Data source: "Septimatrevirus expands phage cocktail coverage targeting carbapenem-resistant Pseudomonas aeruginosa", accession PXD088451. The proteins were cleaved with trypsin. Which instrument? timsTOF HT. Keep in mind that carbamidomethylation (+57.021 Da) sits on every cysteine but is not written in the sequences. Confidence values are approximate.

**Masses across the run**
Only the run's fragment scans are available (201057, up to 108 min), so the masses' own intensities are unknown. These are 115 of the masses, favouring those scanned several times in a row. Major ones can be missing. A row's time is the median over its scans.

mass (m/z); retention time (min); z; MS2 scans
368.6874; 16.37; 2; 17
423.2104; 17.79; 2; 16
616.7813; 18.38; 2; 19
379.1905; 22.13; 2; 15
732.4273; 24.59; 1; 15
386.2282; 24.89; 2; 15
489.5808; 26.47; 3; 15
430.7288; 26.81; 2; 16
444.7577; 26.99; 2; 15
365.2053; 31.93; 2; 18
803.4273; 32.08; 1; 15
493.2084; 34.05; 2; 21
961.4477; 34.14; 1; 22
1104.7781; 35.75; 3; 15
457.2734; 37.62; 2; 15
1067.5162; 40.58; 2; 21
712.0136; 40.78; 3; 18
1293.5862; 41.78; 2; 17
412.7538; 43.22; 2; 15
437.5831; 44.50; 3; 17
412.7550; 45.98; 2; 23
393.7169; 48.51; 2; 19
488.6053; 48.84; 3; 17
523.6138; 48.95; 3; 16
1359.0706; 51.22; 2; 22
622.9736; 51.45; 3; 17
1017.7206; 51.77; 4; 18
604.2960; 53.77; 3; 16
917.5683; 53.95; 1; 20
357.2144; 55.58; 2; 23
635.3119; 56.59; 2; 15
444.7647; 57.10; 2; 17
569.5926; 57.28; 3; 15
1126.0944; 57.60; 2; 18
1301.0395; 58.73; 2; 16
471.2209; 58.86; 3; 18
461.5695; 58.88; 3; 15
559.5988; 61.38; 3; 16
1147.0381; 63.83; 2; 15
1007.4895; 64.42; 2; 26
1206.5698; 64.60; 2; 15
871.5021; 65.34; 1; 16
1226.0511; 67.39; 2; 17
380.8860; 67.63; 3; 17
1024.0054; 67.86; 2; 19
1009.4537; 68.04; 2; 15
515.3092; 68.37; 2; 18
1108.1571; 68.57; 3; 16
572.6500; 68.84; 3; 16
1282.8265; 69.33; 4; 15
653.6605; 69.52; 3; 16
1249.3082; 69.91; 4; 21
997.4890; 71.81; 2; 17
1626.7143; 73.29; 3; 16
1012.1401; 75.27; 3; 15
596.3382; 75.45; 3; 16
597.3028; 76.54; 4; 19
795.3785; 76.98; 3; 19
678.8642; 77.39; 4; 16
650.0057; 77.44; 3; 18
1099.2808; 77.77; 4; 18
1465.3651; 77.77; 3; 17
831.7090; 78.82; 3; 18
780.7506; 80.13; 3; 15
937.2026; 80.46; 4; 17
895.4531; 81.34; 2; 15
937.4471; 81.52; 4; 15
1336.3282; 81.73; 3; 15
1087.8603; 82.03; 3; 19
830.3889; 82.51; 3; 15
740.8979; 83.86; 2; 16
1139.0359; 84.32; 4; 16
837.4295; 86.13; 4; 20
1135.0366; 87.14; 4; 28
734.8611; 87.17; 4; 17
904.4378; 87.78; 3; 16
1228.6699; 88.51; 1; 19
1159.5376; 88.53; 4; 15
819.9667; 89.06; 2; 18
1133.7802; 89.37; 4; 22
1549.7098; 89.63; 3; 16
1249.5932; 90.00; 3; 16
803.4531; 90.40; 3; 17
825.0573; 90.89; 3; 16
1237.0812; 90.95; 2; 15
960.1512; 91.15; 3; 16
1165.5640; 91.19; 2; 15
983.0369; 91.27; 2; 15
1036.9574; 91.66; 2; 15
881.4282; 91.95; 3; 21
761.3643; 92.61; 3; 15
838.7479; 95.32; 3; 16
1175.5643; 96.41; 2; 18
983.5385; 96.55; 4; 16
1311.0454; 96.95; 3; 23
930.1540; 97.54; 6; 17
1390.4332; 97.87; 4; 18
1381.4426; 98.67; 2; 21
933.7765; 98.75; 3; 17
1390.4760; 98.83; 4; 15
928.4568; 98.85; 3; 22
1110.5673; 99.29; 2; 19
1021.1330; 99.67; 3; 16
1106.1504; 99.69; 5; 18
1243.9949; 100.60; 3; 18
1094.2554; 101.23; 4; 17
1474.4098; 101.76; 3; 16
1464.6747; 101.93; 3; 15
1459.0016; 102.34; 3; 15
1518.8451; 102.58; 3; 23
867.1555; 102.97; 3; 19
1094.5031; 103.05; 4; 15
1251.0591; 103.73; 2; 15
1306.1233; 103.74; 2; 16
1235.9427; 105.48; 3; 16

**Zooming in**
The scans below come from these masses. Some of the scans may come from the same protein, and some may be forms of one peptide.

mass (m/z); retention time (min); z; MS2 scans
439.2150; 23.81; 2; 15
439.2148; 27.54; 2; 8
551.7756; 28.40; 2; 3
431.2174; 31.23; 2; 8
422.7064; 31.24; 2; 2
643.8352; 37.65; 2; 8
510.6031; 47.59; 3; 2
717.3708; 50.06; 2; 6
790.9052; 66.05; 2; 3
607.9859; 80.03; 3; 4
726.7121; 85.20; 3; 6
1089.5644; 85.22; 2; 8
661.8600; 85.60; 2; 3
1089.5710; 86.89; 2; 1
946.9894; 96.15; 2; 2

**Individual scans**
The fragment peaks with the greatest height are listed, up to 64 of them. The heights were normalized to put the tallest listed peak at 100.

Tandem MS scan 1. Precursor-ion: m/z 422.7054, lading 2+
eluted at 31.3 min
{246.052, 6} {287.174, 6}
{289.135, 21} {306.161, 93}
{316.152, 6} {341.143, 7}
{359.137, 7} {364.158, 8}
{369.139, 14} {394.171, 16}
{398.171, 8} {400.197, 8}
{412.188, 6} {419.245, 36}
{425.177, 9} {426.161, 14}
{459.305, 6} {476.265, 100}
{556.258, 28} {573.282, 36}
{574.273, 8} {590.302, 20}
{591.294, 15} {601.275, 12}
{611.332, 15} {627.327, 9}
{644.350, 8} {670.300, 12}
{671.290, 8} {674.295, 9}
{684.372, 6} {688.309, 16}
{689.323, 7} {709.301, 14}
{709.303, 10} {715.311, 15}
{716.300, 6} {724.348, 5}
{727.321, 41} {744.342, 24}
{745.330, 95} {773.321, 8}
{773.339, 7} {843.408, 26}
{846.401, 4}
Candidates:
1. VGN(-17.03)DGIMR	favoured, 75%
Peak labels:
289.135 y2-NH3
306.161 y2
341.143 a4
364.158 y7-H2O²⁺
369.139 b4
419.245 y3
426.161 b5
476.265 y4
573.282 y5-H2O
574.273 y5-NH3
591.294 y5
671.290 y6-NH3
688.309 y6
727.321 y7-H2O
745.330 y7

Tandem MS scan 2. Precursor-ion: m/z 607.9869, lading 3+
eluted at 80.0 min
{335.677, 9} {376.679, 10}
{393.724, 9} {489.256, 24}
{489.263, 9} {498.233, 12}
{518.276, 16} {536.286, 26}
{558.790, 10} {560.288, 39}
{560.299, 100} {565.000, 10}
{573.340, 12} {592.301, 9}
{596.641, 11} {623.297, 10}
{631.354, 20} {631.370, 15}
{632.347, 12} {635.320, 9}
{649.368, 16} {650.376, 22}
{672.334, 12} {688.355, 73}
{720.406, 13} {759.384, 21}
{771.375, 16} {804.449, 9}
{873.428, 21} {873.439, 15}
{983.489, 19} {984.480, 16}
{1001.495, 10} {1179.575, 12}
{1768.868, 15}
Candidates:
1. QLFFIATQNAQAWQR	secure, 99%
Peak labels:
489.256 y3
518.276 b4-H2O
536.286 b4
560.299 y4
631.354 b5-H2O
632.347 b5-NH3
635.320 y11-NH3²⁺
649.368 b5
688.355 y5
720.406 b6
759.384 y6
873.428 y7
984.480 y8-NH3
1001.495 y8

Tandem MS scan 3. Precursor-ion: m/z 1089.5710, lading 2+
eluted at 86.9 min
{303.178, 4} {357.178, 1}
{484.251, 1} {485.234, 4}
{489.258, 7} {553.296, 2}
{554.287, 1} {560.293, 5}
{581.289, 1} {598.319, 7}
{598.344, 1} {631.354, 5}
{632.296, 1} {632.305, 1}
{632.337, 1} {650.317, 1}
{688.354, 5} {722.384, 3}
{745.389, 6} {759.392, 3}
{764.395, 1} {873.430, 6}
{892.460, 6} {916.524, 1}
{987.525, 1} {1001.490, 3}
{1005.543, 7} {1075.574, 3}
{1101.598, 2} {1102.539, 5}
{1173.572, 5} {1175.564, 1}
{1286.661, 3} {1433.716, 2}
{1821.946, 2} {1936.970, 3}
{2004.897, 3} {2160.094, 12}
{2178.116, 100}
Compared with scan 2, the neutral mass is about 356.19 Da heavier. Shared peaks include that scan's y3, y4, y5, y6, y7 and y8. Moved by the same mass: that scan's b4 to 892.460 (b7 here), b5 to 1005.543 (b8 here).
Candidates:
1. IQN(+0.98)QLFFIATQNAQAWQR	probable, 90%
Peak labels:
303.178 y2
357.178 b3
485.234 b4
489.258 y3
560.293 y4
581.289 b5-NH3
598.319 b5
688.354 y5
745.389 b6
759.392 y6
873.430 y7
892.460 b7
987.525 b8-H2O
1001.490 y8
1005.543 b8
1102.539 y9
1173.572 y10
1286.661 y11
1821.946 y15
1936.970 y16
2178.116 prec

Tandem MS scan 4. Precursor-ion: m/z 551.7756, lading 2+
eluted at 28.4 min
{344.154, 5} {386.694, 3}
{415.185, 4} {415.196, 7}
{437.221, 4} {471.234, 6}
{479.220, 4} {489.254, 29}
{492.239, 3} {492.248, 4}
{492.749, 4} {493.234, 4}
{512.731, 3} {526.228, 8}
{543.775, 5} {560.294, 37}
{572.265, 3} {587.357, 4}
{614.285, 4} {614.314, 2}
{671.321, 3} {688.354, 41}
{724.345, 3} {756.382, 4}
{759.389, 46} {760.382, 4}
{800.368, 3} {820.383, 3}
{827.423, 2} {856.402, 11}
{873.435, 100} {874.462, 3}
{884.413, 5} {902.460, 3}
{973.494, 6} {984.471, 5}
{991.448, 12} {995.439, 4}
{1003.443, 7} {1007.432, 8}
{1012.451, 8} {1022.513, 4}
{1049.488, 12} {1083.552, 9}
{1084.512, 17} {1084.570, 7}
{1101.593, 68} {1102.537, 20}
Compared with scan 2, the neutral mass is about 719.40 Da lighter. Recurring here: that scan's y3, y4, y5, y6 and y7.
Candidates:
1. TQNAQAWQR	secure, 99%
Peak labels:
344.154 b3
415.196 b4
437.221 y7²⁺
489.254 y3
526.228 b5-NH3
560.294 y4
614.285 b6
671.321 y5-NH3
688.354 y5
759.389 y6
800.368 b7
856.402 y7-NH3
873.435 y7
984.471 y8-NH3
1102.537 prec

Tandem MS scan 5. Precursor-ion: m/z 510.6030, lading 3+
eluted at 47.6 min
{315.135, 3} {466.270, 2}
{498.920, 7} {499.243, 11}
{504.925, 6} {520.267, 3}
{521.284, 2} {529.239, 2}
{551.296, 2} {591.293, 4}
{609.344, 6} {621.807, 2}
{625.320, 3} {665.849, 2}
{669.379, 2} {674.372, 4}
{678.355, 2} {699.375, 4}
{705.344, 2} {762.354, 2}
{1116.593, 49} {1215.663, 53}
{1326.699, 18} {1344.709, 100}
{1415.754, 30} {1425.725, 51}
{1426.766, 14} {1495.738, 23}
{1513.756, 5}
Candidates:
1. NAEVVRVGNDGIMR	secure, 99%
Peak labels:
315.135 b3
504.925 prec-NH3³⁺
591.293 y5
669.379 b6
699.375 y13-H2O²⁺
705.344 y6
762.354 y7
1116.593 y10
1215.663 y11
1326.699 y12-H2O
1344.709 y12
1415.754 y13

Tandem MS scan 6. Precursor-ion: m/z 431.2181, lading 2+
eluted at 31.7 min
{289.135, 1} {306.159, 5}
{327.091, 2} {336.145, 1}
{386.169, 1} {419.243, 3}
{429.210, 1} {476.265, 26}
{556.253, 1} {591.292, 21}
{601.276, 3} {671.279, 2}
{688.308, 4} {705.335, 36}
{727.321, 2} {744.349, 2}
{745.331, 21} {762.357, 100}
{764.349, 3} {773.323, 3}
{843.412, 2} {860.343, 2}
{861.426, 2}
Compared with scan 5, this peptide measures about 668.37 Da lighter. Shared peaks include scan 5's y5, y6 and y7.
Candidates:
1. VGNDGIMR	secure, 99%
Peak labels:
289.135 y2-NH3
306.159 y2
386.169 b4
419.243 y3
476.265 y4
591.292 y5
688.308 y6-NH3
705.335 y6
744.349 y7-H2O
745.331 y7-NH3
762.357 y7
861.426 prec

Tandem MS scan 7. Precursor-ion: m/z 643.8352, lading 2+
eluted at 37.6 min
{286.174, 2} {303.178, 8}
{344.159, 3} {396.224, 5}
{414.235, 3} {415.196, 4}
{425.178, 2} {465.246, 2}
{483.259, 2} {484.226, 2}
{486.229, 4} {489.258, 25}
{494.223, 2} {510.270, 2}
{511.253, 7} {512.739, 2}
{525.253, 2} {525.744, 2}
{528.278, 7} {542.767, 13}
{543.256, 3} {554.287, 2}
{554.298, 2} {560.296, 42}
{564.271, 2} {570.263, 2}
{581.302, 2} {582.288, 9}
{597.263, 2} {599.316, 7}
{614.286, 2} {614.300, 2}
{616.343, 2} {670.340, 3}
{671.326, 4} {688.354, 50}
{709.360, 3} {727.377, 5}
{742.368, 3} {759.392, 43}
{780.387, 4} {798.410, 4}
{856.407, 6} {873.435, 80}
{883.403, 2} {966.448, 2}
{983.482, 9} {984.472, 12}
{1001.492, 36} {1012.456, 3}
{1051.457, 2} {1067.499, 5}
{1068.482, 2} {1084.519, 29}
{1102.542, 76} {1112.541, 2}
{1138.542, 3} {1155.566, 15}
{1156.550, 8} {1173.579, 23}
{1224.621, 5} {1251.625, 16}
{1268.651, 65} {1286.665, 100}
Relative to scan 4, the neutral mass is about 184.12 Da heavier. Shared peaks include scan 4's y3, y4, y5, y6 and y7. Moved by the same mass: that scan's b3 to 528.278 (b5 here), b4 to 599.316 (b6 here), b6 to 798.410 (b8 here).
Candidates:
1. IATQNAQAWQR	secure, 99%
Peak labels:
286.174 b3
303.178 y2
344.159 TQN internal
396.224 b4-H2O
414.235 b4
415.196 ATQN internal
489.258 y3
510.270 b5-H2O
511.253 b5-NH3
528.278 b5
542.767 y9-H2O²⁺
543.256 y9-NH3²⁺
560.296 y4
581.302 b6-H2O
582.288 b6-NH3
599.316 b6
671.326 y5-NH3
688.354 y5
709.360 b7-H2O
727.377 b7
742.368 y6-NH3
759.392 y6
798.410 b8
856.407 y7-NH3
873.435 y7
1001.492 y8
1084.519 y9-H2O
1102.542 y9
1112.541 b10
1155.566 y10-H2O
1156.550 y10-NH3
1173.579 y10
1286.665 prec

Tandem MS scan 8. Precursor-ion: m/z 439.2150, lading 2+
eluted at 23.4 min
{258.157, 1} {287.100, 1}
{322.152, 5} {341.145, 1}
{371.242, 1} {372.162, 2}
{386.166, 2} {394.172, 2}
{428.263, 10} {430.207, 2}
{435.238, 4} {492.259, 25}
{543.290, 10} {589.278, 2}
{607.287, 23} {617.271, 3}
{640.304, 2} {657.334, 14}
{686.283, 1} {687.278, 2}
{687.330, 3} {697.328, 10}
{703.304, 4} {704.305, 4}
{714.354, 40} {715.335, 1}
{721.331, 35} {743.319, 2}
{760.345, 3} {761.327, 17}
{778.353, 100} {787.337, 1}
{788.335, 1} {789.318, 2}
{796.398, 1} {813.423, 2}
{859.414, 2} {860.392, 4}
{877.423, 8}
Compared with scan 6, the neutral mass is about 15.99 Da heavier. Shared peaks include scan 6's b4. Moved by the same mass: that scan's y2 to 322.152, y3 to 435.238, y4 to 492.259, y5 to 607.287, y6 to 721.331.
Candidates:
1. VGNDGIM(+15.99)R	secure, 99%
Peak labels:
258.157 y2-CH4SO
287.100 GND internal
322.152 y2
371.242 y3-CH4SO
386.166 b4
428.263 y4-CH4SO
430.207 prec-H2O²⁺
435.238 y3
492.259 y4
543.290 y5-CH4SO
589.278 y5-H2O
607.287 y5
657.334 y6-CH4SO
686.283 b7-NH3
703.304 b7
704.305 y6-NH3
714.354 y7-CH4SO
721.331 y6
760.345 y7-H2O
761.327 y7-NH3
778.353 y7
877.423 prec

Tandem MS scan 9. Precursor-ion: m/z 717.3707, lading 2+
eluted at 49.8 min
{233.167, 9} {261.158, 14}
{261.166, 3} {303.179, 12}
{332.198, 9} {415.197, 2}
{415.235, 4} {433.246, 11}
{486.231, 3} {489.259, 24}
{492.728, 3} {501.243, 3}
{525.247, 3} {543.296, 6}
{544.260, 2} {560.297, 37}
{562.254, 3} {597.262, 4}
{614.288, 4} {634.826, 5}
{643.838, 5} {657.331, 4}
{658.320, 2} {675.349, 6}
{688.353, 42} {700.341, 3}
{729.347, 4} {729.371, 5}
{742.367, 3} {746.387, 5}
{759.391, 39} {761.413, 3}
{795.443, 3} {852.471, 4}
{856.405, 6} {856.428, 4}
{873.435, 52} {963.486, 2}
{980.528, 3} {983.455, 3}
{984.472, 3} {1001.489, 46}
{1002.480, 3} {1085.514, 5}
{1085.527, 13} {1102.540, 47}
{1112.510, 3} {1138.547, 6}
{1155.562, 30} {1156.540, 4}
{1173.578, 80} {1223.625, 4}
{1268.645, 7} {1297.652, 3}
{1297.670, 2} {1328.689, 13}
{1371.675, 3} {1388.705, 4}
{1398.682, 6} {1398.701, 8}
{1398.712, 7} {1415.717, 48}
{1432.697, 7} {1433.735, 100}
Compared with scan 7, this peptide measures about 147.07 Da heavier. The peaks in common include scan 7's y3, y4, y5, y6, y7, y8, y9 and y10. Shifted by that mass: scan 7's b3 to 433.246 (b4 here), b5 to 675.349 (b6 here), b6 to 746.387 (b7 here).
Candidates:
1. FIATQNAQAWQR	secure, 99%
Peak labels:
233.167 a2
261.158 b2
303.179 y2
332.198 b3
415.197 ATQN internal
415.235 b4-H2O
433.246 b4
489.259 y3
543.296 b5-H2O
560.297 y4
634.826 y11-H2O²⁺
643.838 y11²⁺
657.331 b6-H2O
658.320 b6-NH3
675.349 b6
688.353 y5
742.367 y6-NH3
746.387 b7
759.391 y6
856.405 y7-NH3
856.428 b8-H2O
873.435 y7
984.472 y8-NH3
1001.489 y8
1085.514 y9-NH3
1102.540 y9
1155.562 y10-H2O
1156.540 y10-NH3
1173.578 y10
1268.645 y11-H2O
1433.735 prec

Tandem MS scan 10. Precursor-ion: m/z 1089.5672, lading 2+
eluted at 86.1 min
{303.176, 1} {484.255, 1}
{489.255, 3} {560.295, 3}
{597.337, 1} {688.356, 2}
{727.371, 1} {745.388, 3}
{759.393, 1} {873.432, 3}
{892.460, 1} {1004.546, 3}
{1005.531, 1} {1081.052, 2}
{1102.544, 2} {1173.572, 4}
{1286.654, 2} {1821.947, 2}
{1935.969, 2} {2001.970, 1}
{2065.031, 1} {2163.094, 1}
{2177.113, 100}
Candidates:
1. IQNQLFFIATQNAQAWQR with an M+1 precursor	uncertain, 50%
2. IQN(+0.98)QLFFIATQNAQAWQR	outside chance, 15%
3. IQ(+0.98)NQLFFIATQNAQAWQR	outside chance, 15%
Peak labels (first sequence):
303.176 y2
484.255 b4
489.255 y3
560.295 y4
597.337 b5
688.356 y5
727.371 b6-NH3
759.393 y6
873.432 y7
1004.546 b8
1102.544 y9
1173.572 y10
1286.654 y11
1821.947 y15
1935.969 y16
2177.113 prec

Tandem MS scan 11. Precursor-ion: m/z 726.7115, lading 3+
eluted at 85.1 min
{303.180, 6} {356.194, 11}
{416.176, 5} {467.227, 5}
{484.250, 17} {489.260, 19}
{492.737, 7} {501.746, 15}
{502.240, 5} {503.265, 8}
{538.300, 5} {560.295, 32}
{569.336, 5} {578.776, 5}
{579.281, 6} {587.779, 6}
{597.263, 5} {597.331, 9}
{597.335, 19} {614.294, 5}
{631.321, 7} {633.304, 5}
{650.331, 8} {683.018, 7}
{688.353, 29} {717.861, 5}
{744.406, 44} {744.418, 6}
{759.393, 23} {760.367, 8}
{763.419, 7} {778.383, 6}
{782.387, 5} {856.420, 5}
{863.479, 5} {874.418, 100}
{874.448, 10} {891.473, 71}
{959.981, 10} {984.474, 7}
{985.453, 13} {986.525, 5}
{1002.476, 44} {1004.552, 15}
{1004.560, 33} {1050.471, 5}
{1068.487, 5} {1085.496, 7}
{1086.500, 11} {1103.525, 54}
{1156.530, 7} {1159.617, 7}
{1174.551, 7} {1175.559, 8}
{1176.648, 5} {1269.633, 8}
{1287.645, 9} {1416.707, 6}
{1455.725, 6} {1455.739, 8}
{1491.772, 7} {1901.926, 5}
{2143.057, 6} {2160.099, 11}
Same neutral mass as scan 3, in a different charge state, but 2 min earlier. A modification may sit on another residue here, which would move the fragments between the two sites. Shared peaks include that scan's y2, y3, y4, y5 and y6.
Candidates:
1. IQNQLFFIATQN(+0.98)AQAWQR	secure, 99%
Peak labels:
303.180 y2
356.194 b3
416.176 ATQN(+0.98) internal
467.227 b4-NH3
484.250 b4
489.260 y3
501.746 y8²⁺
503.265 NQLF internal
560.295 y4
578.776 y10-H2O²⁺
579.281 y10-H2O²⁺ M+1
587.779 y10²⁺
597.335 b5
688.353 y5
717.861 y12²⁺
744.406 b6
759.393 y6
782.387 y13-H2O²⁺
863.479 a7
874.418 y7
874.448 b7-NH3
891.473 b7
959.981 y16-H2O²⁺
985.453 y8-NH3
1002.476 y8
1004.560 b8
1086.500 y9-NH3
1103.525 y9
1159.617 b10-NH3
1174.551 y10
1175.559 y10 M+1
1176.648 b10
1269.633 y11-H2O
1287.645 y11
1416.707 y12-H2O

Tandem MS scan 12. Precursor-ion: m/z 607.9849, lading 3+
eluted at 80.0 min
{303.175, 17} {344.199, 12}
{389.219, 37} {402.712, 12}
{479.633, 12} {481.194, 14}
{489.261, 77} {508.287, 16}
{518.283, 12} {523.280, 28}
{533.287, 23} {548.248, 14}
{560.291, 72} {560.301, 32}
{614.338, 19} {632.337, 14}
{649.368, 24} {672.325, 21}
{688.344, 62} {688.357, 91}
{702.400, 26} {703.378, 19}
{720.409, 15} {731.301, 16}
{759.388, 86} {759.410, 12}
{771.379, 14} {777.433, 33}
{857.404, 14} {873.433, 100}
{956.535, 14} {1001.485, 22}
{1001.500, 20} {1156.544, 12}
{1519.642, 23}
Same precursor as scan 2 and at about the same time. The peaks in common include that scan's b5, b6, y3, y4, y5, y6, y7 and y8.
Candidates:
1. QLFFIATQNAQAWQR	secure, 99%
Peak labels:
303.175 y2
389.219 b3
489.261 y3
518.283 b4-H2O
560.291 y4
632.337 b5-NH3
649.368 b5
688.357 y5
702.400 b6-H2O
703.378 b6-NH3
720.409 b6
759.388 y6
873.433 y7
1001.485 y8
1156.544 y10-NH3

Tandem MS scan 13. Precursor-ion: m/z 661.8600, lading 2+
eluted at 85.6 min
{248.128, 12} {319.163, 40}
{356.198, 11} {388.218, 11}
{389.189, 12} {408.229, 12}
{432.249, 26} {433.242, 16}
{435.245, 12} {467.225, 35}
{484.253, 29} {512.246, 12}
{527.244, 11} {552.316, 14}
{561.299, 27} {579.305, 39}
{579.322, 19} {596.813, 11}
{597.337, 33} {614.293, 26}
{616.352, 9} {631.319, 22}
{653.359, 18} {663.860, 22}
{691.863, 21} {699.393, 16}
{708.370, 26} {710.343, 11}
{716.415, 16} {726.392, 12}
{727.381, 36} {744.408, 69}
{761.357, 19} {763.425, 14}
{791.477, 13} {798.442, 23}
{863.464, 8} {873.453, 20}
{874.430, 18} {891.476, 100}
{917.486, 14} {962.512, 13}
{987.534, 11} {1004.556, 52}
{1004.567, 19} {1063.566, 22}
Relative to scan 11, the neutral mass is about 855.41 Da lighter. Shared peaks include that scan's b3, b4, b5, b6, b7 and b8. Shifted by that mass: scan 11's y11 to 432.249 (y4 here).
Candidates:
1. IQNQLFFIATQ	secure, 99%
Peak labels:
248.128 y2
319.163 y3
356.198 b3
408.229 LFF internal
432.249 y4
467.225 b4-NH3
484.253 b4
561.299 y5-H2O
579.322 y5
597.337 b5
653.359 prec-NH3²⁺
708.370 y6-H2O
716.415 a6
726.392 y6
727.381 b6-NH3
744.408 b6
873.453 b7-H2O
874.430 b7-NH3
891.476 b7
987.534 b8-NH3
1004.556 b8
1063.566 y9-H2O

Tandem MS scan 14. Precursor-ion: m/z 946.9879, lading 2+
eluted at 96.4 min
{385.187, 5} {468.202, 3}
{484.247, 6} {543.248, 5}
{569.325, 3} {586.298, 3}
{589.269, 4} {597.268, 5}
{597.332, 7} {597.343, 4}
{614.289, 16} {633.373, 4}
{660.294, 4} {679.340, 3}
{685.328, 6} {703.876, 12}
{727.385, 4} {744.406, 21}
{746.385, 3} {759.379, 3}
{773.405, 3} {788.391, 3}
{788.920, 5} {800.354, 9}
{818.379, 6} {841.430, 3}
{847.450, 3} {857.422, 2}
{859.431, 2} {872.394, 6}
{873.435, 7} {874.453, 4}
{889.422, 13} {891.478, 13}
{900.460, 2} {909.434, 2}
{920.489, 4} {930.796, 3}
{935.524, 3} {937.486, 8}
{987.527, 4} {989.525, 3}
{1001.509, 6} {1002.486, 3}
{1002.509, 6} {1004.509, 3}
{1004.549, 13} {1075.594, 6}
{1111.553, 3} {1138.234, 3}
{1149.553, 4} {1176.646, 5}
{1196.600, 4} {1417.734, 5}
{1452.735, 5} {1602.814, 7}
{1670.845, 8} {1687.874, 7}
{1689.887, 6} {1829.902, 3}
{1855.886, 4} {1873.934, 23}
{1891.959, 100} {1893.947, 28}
Against scan 13, the neutral mass is about 570.26 Da heavier. The peaks in common include that scan's b4, b5, b6, b7 and b8. Shifted by that mass: scan 13's y2 to 818.379 (y7 here), y3 to 889.422 (y8 here), y4 to 1002.509 (y9 here), y5 to 1149.553 (y10 here).
Candidates:
1. IQNQLFFIATQNAQAW	secure, 99%
Peak labels:
484.247 b4
589.269 y5
597.332 b5
727.385 b6-NH3
744.406 b6
800.354 y7-H2O
818.379 y7
872.394 y8-NH3
874.453 b7-NH3
889.422 y8
891.478 b7
987.527 b8-NH3
1002.509 y9
1004.549 b8
1075.594 b9
1149.553 y10
1176.646 b10
1670.845 b15-H2O

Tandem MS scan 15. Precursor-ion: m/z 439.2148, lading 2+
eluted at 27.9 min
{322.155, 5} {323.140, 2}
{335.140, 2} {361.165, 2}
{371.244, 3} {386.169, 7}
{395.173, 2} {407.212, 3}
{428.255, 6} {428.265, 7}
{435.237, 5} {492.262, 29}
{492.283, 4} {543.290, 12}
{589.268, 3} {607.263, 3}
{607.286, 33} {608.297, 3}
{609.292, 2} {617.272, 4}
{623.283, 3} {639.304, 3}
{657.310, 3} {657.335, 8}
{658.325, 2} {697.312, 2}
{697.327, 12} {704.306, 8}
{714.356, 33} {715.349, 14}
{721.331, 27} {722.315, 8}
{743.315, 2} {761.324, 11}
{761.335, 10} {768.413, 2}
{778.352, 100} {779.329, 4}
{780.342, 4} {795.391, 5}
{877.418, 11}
Same precursor as scan 8, but 4 min later. Shared peaks include that scan's b4, y2, y3, y4, y5, y6 and y7.
Candidates:
1. VGNDGIM(+15.99)R	secure, 99%
Peak labels:
322.155 y2
361.165 y6²⁺
386.169 b4
407.212 prec-CH4SO²⁺
428.265 y4-CH4SO
435.237 y3
492.262 y4
543.290 y5-CH4SO
589.268 y5-H2O
607.286 y5
657.335 y6-CH4SO
704.306 y6-NH3
714.356 y7-CH4SO
721.331 y6
761.324 y7-NH3
778.352 y7
877.418 prec

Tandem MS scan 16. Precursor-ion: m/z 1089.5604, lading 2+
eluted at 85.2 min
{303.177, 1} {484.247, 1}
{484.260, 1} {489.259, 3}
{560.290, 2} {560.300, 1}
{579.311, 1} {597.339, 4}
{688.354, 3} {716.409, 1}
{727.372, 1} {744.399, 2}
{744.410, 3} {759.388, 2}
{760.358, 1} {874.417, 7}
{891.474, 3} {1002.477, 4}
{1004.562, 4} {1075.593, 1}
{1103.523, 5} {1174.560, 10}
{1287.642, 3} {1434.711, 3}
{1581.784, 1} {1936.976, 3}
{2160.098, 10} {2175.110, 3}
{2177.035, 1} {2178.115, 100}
Same neutral mass as scan 11, at another charge and at about the same time. Recurring here: scan 11's y4, y5, y6, y7, y8, y9, y10 and y11.
Candidates:
1. IQNQLFFIATQN(+0.98)AQAWQR	secure, 98%
Peak labels:
303.177 y2
484.247 b4
489.259 y3
560.290 y4
597.339 b5
688.354 y5
716.409 a6
727.372 b6-NH3
744.399 b6
759.388 y6
874.417 y7
891.474 b7
1002.477 y8
1004.562 b8
1075.593 b9
1103.523 y9
1174.560 y10
1287.642 y11
1434.711 y12
1581.784 y13
1936.976 y16
2178.115 prec

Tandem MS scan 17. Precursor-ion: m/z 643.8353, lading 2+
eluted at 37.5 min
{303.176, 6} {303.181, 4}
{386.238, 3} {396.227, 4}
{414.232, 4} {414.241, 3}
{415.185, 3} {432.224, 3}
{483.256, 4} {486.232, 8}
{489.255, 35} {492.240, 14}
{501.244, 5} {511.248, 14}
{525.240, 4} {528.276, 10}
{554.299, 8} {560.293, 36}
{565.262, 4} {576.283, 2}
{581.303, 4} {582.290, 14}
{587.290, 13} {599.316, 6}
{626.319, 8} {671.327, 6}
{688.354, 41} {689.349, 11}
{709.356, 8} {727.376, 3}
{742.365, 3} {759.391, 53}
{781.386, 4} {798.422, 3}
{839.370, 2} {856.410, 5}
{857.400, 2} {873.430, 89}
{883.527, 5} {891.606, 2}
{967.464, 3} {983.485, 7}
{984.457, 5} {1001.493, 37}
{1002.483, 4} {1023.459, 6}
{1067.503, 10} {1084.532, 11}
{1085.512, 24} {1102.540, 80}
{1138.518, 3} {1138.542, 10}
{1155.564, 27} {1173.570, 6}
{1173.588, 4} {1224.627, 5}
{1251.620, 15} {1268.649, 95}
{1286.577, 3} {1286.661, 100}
The same precursor as scan 7 and at about the same time. Shared peaks include that scan's y3, y4, y5, y6, y7, y8, y9 and y10.
Candidates:
1. IATQNAQAWQR	secure, 99%
Peak labels:
303.176 y2
386.238 a4
396.227 b4-H2O
414.232 b4
489.255 y3
501.244 y8²⁺
511.248 b5-NH3
528.276 b5
560.293 y4
581.303 b6-H2O
582.290 b6-NH3
587.290 y10²⁺
599.316 b6
671.327 y5-NH3
688.354 y5
709.356 b7-H2O
727.376 b7
742.365 y6-NH3
759.391 y6
781.386 b8-NH3
798.422 b8
856.410 y7-NH3
873.430 y7
967.464 b9-NH3
984.457 y8-NH3
1001.493 y8
1084.532 y9-H2O
1085.512 y9-NH3
1102.540 y9
1155.564 y10-H2O
1173.570 y10
1286.661 prec

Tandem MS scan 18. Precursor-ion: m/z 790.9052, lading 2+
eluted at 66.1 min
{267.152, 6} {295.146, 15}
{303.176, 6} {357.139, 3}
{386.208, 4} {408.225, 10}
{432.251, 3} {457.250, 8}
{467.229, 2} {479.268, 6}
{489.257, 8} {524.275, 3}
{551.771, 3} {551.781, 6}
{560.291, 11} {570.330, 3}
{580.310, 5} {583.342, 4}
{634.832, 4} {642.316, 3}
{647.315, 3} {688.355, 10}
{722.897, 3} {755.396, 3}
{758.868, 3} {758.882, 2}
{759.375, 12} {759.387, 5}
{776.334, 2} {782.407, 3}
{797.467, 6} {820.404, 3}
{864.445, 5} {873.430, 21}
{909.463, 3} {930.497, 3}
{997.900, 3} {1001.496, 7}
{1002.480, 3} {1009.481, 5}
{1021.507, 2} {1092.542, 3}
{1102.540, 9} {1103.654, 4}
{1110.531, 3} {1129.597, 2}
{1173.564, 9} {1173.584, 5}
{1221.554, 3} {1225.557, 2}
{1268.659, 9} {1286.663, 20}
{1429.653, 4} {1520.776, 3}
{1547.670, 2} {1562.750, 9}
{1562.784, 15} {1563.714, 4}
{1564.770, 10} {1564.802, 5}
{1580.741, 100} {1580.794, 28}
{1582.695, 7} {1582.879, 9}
Against scan 9, the neutral mass is about 147.07 Da heavier. Shared peaks include scan 9's y3, y4, y5, y6, y7, y8, y9 and y10. Shifted by that mass: that scan's b2 to 408.225 (b3 here), b3 to 479.268 (b4 here), b4 to 580.310 (b5 here).
Candidates:
1. FFIATQNAQAWQR	secure, 99%
Peak labels:
267.152 a2
295.146 b2
303.176 y2
408.225 b3
479.268 b4
489.257 y3
551.771 y9²⁺
560.291 y4
580.310 b5
634.832 y11-H2O²⁺
688.355 y5
759.387 y6
873.430 y7
1001.496 y8
1021.507 b9
1092.542 b10
1102.540 y9
1173.584 y10
1268.659 y11-H2O
1286.663 y11
1580.794 prec

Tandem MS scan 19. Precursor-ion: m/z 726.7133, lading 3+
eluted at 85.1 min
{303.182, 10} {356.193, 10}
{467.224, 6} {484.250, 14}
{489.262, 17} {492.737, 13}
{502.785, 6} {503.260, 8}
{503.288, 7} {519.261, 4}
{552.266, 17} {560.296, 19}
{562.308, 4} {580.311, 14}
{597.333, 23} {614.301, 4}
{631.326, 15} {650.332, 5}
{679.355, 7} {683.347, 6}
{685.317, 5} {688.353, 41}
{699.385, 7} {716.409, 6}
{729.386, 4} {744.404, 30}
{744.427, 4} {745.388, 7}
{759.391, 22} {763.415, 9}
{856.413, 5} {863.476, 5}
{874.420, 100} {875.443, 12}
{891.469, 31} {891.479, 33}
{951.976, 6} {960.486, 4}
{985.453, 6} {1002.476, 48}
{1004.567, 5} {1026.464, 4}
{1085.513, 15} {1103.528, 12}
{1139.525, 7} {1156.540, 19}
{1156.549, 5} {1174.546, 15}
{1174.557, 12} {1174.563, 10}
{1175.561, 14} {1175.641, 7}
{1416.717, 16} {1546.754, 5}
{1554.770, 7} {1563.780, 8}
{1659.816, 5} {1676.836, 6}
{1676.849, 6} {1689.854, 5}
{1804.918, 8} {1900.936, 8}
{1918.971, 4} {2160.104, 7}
The same precursor as scan 11 and at about the same time. Shared peaks include that scan's y3, y4, y5, y6, y7, y8, y9 and y10.
Candidates:
1. IQNQLFFIATQN(+0.98)AQAWQR	secure, 99%
Peak labels:
303.182 y2
356.193 b3
467.224 b4-NH3
484.250 b4
489.262 y3
503.260 NQLF internal
552.266 y9²⁺
560.296 y4
580.311 b5-NH3
597.333 b5
688.353 y5
716.409 a6
744.404 b6
759.391 y6
863.476 a7
874.420 y7
891.469 b7
960.486 y16-NH3²⁺
985.453 y8-NH3
1002.476 y8
1004.567 b8
1085.513 y9-H2O
1103.528 y9
1156.549 y10-H2O
1174.563 y10
1175.561 y10 M+1
1416.717 y12-H2O
1563.780 y13-H2O
1676.849 y14-H2O
1689.854 b15
1804.918 y15-H2O
1918.971 y16-H2O

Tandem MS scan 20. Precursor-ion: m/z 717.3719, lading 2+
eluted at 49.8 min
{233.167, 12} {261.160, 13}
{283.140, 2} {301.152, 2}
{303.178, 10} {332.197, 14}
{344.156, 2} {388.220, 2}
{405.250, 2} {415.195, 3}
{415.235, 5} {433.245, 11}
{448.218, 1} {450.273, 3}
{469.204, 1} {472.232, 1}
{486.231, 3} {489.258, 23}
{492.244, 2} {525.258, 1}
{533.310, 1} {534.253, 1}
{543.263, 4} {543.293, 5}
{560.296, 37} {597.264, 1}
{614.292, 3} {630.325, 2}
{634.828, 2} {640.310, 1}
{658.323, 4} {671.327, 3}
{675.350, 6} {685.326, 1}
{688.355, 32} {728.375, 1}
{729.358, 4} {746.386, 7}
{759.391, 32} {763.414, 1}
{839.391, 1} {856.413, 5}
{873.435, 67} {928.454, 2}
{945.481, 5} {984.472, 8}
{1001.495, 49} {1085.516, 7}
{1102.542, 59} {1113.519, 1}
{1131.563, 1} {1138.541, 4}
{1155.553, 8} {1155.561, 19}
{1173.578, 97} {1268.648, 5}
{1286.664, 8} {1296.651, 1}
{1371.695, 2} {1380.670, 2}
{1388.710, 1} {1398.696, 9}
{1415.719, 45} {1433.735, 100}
The same precursor as scan 9 and at about the same time. Recurring here: that scan's y3, y4, y5, y6, y7, y8, y9 and y10.
Candidates:
1. FIATQNAQAWQR	secure, 99%
Peak labels:
233.167 a2
261.160 b2
283.140 ATQ-H2O internal
301.152 ATQ internal
303.178 y2
332.197 b3
344.156 TQN internal
405.250 a4
415.195 ATQN internal
415.235 b4-H2O
433.245 b4
472.232 y3-NH3
489.258 y3
543.293 b5-H2O
560.296 y4
634.828 y11-H2O²⁺
658.323 b6-NH3
671.327 y5-NH3
675.350 b6
688.355 y5
728.375 b7-H2O
729.358 b7-NH3
746.386 b7
759.391 y6
856.413 y7-NH3
873.435 y7
928.454 b9-NH3
945.481 b9
984.472 y8-NH3
1001.495 y8
1085.516 y9-NH3
1102.542 y9
1131.563 b10
1155.561 y10-H2O
1173.578 y10
1268.648 y11-H2O
1286.664 y11
1433.735 prec

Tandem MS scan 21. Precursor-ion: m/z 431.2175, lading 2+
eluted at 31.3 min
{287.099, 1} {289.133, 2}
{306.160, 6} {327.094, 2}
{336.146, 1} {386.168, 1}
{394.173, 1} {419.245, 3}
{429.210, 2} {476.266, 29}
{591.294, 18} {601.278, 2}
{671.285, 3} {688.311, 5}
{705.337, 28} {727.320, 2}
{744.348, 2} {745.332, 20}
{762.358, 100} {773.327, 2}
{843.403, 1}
Same precursor as scan 6 and at about the same time. Shared peaks include that scan's b4, y2, y3, y4, y5, y6 and y7.
Candidates:
1. VGNDGIMR	secure, 99%
Peak labels:
287.099 GND internal
289.133 y2-NH3
306.160 y2
386.168 b4
419.245 y3
476.266 y4
591.294 y5
688.311 y6-NH3
705.337 y6
744.348 y7-H2O
745.332 y7-NH3
762.358 y7

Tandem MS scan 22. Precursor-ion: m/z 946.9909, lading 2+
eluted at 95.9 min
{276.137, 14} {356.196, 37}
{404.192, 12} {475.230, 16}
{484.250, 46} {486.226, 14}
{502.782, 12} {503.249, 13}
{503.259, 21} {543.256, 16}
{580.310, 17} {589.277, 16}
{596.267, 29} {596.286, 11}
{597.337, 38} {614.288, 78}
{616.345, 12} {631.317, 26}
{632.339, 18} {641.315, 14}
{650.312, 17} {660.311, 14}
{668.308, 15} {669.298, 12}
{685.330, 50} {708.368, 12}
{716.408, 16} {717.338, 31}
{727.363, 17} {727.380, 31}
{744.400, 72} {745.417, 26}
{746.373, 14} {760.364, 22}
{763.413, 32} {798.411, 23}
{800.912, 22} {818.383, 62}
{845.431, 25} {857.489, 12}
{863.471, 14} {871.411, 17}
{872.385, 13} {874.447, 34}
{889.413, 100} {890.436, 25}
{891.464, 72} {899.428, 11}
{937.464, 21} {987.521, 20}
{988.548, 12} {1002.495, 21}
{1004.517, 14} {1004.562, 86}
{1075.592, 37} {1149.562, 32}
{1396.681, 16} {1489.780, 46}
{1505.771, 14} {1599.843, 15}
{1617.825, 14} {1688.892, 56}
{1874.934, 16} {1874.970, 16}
Same precursor as scan 14 and at about the same time. The peaks in common include scan 14's b7, b8, b9, y5, y7, y8, y9 and y10.
Candidates:
1. IQNQLFFIATQNAQAW	secure, 99%
Peak labels:
276.137 y2
356.196 b3
404.192 y3
475.230 y4
484.250 b4
503.259 NQLF internal
580.310 b5-NH3
589.277 y5
597.337 b5
716.408 a6
717.338 y6
727.380 b6-NH3
744.400 b6
818.383 y7
863.471 a7
871.411 y8-H2O
872.385 y8-NH3
874.447 b7-NH3
889.413 y8
891.464 b7
987.521 b8-NH3
1002.495 y9
1004.562 b8
1075.592 b9
1149.562 y10
1489.780 b13
1599.843 b14-H2O
1617.825 b14
1688.892 b15

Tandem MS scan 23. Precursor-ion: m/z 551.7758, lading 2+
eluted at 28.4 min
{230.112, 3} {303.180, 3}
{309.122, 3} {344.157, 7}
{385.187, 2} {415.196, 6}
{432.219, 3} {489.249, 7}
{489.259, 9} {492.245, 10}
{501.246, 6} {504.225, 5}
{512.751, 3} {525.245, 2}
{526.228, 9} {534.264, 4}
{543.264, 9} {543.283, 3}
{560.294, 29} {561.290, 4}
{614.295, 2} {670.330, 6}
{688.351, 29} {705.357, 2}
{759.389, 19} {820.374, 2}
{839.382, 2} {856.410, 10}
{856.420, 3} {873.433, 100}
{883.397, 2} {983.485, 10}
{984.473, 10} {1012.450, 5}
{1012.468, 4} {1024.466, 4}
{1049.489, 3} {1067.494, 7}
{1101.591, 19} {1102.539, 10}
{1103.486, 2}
Same precursor as scan 4 and at about the same time. Shared peaks include that scan's b3, b4, b6, y3, y4, y5, y6 and y7.
Candidates:
1. TQNAQAWQR	secure, 99%
Peak labels:
230.112 b2
303.180 y2
344.157 b3
415.196 b4
489.259 y3
501.246 y8²⁺
525.245 b5-H2O
526.228 b5-NH3
543.264 prec-NH3²⁺
560.294 y4
614.295 b6
688.351 y5
759.389 y6
856.410 y7-NH3
873.433 y7
984.473 y8-NH3
1102.539 prec

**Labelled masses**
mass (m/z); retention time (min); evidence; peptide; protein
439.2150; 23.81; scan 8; VGNDGIM(+15.99)R; Tail fiber protein (A0AB39AI84)
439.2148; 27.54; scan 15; VGNDGIM(+15.99)R; Tail fiber protein (A0AB39AI84)
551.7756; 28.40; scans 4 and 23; TQNAQAWQR; Tail fiber protein (A0AB39AI84)
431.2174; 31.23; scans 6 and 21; VGNDGIMR; Tail fiber protein (A0AB39AI84)
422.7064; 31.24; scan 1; VGN(-17.03)DGIMR (uncertain); Tail fiber protein (A0AB39AI84), if the peptide is right
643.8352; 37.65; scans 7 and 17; IATQNAQAWQR; Tail fiber protein (A0AB39AI84)
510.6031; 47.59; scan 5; NAEVVRVGNDGIMR; Tail fiber protein (A0AB39AI84)
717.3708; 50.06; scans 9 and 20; FIATQNAQAWQR; Tail fiber protein (A0AB39AI84)
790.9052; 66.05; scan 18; FFIATQNAQAWQR; Tail fiber protein (A0AB39AI84)
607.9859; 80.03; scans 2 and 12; QLFFIATQNAQAWQR; Tail fiber protein (A0AB39AI84)
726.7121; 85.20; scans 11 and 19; IQNQLFFIATQN(+0.98)AQAWQR; Tail fiber protein (A0AB39AI84)
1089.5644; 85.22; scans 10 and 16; IQNQLFFIATQN(+0.98)AQAWQR; Tail fiber protein (A0AB39AI84)
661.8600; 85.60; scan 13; IQNQLFFIATQ; Tail fiber protein (A0AB39AI84)
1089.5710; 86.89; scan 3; IQN(+0.98)QLFFIATQNAQAWQR; Tail fiber protein (A0AB39AI84)
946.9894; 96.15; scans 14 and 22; IQNQLFFIATQNAQAW; Tail fiber protein (A0AB39AI84)

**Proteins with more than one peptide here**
- Scans 2, 3, 4, 5, 6, 7, 8, 9, 11, 12, 13, 14, 15, 16, 17, 18, 19, 20, 21, 22 and 23: 10 peptides of Tail fiber protein (A0AB39AI84, Pseudomonas phage Baskent_P2_ICU). These scans cover residues 57-74 and 91-104 of its 964 residues. Scans 1 and 10 may belong here too.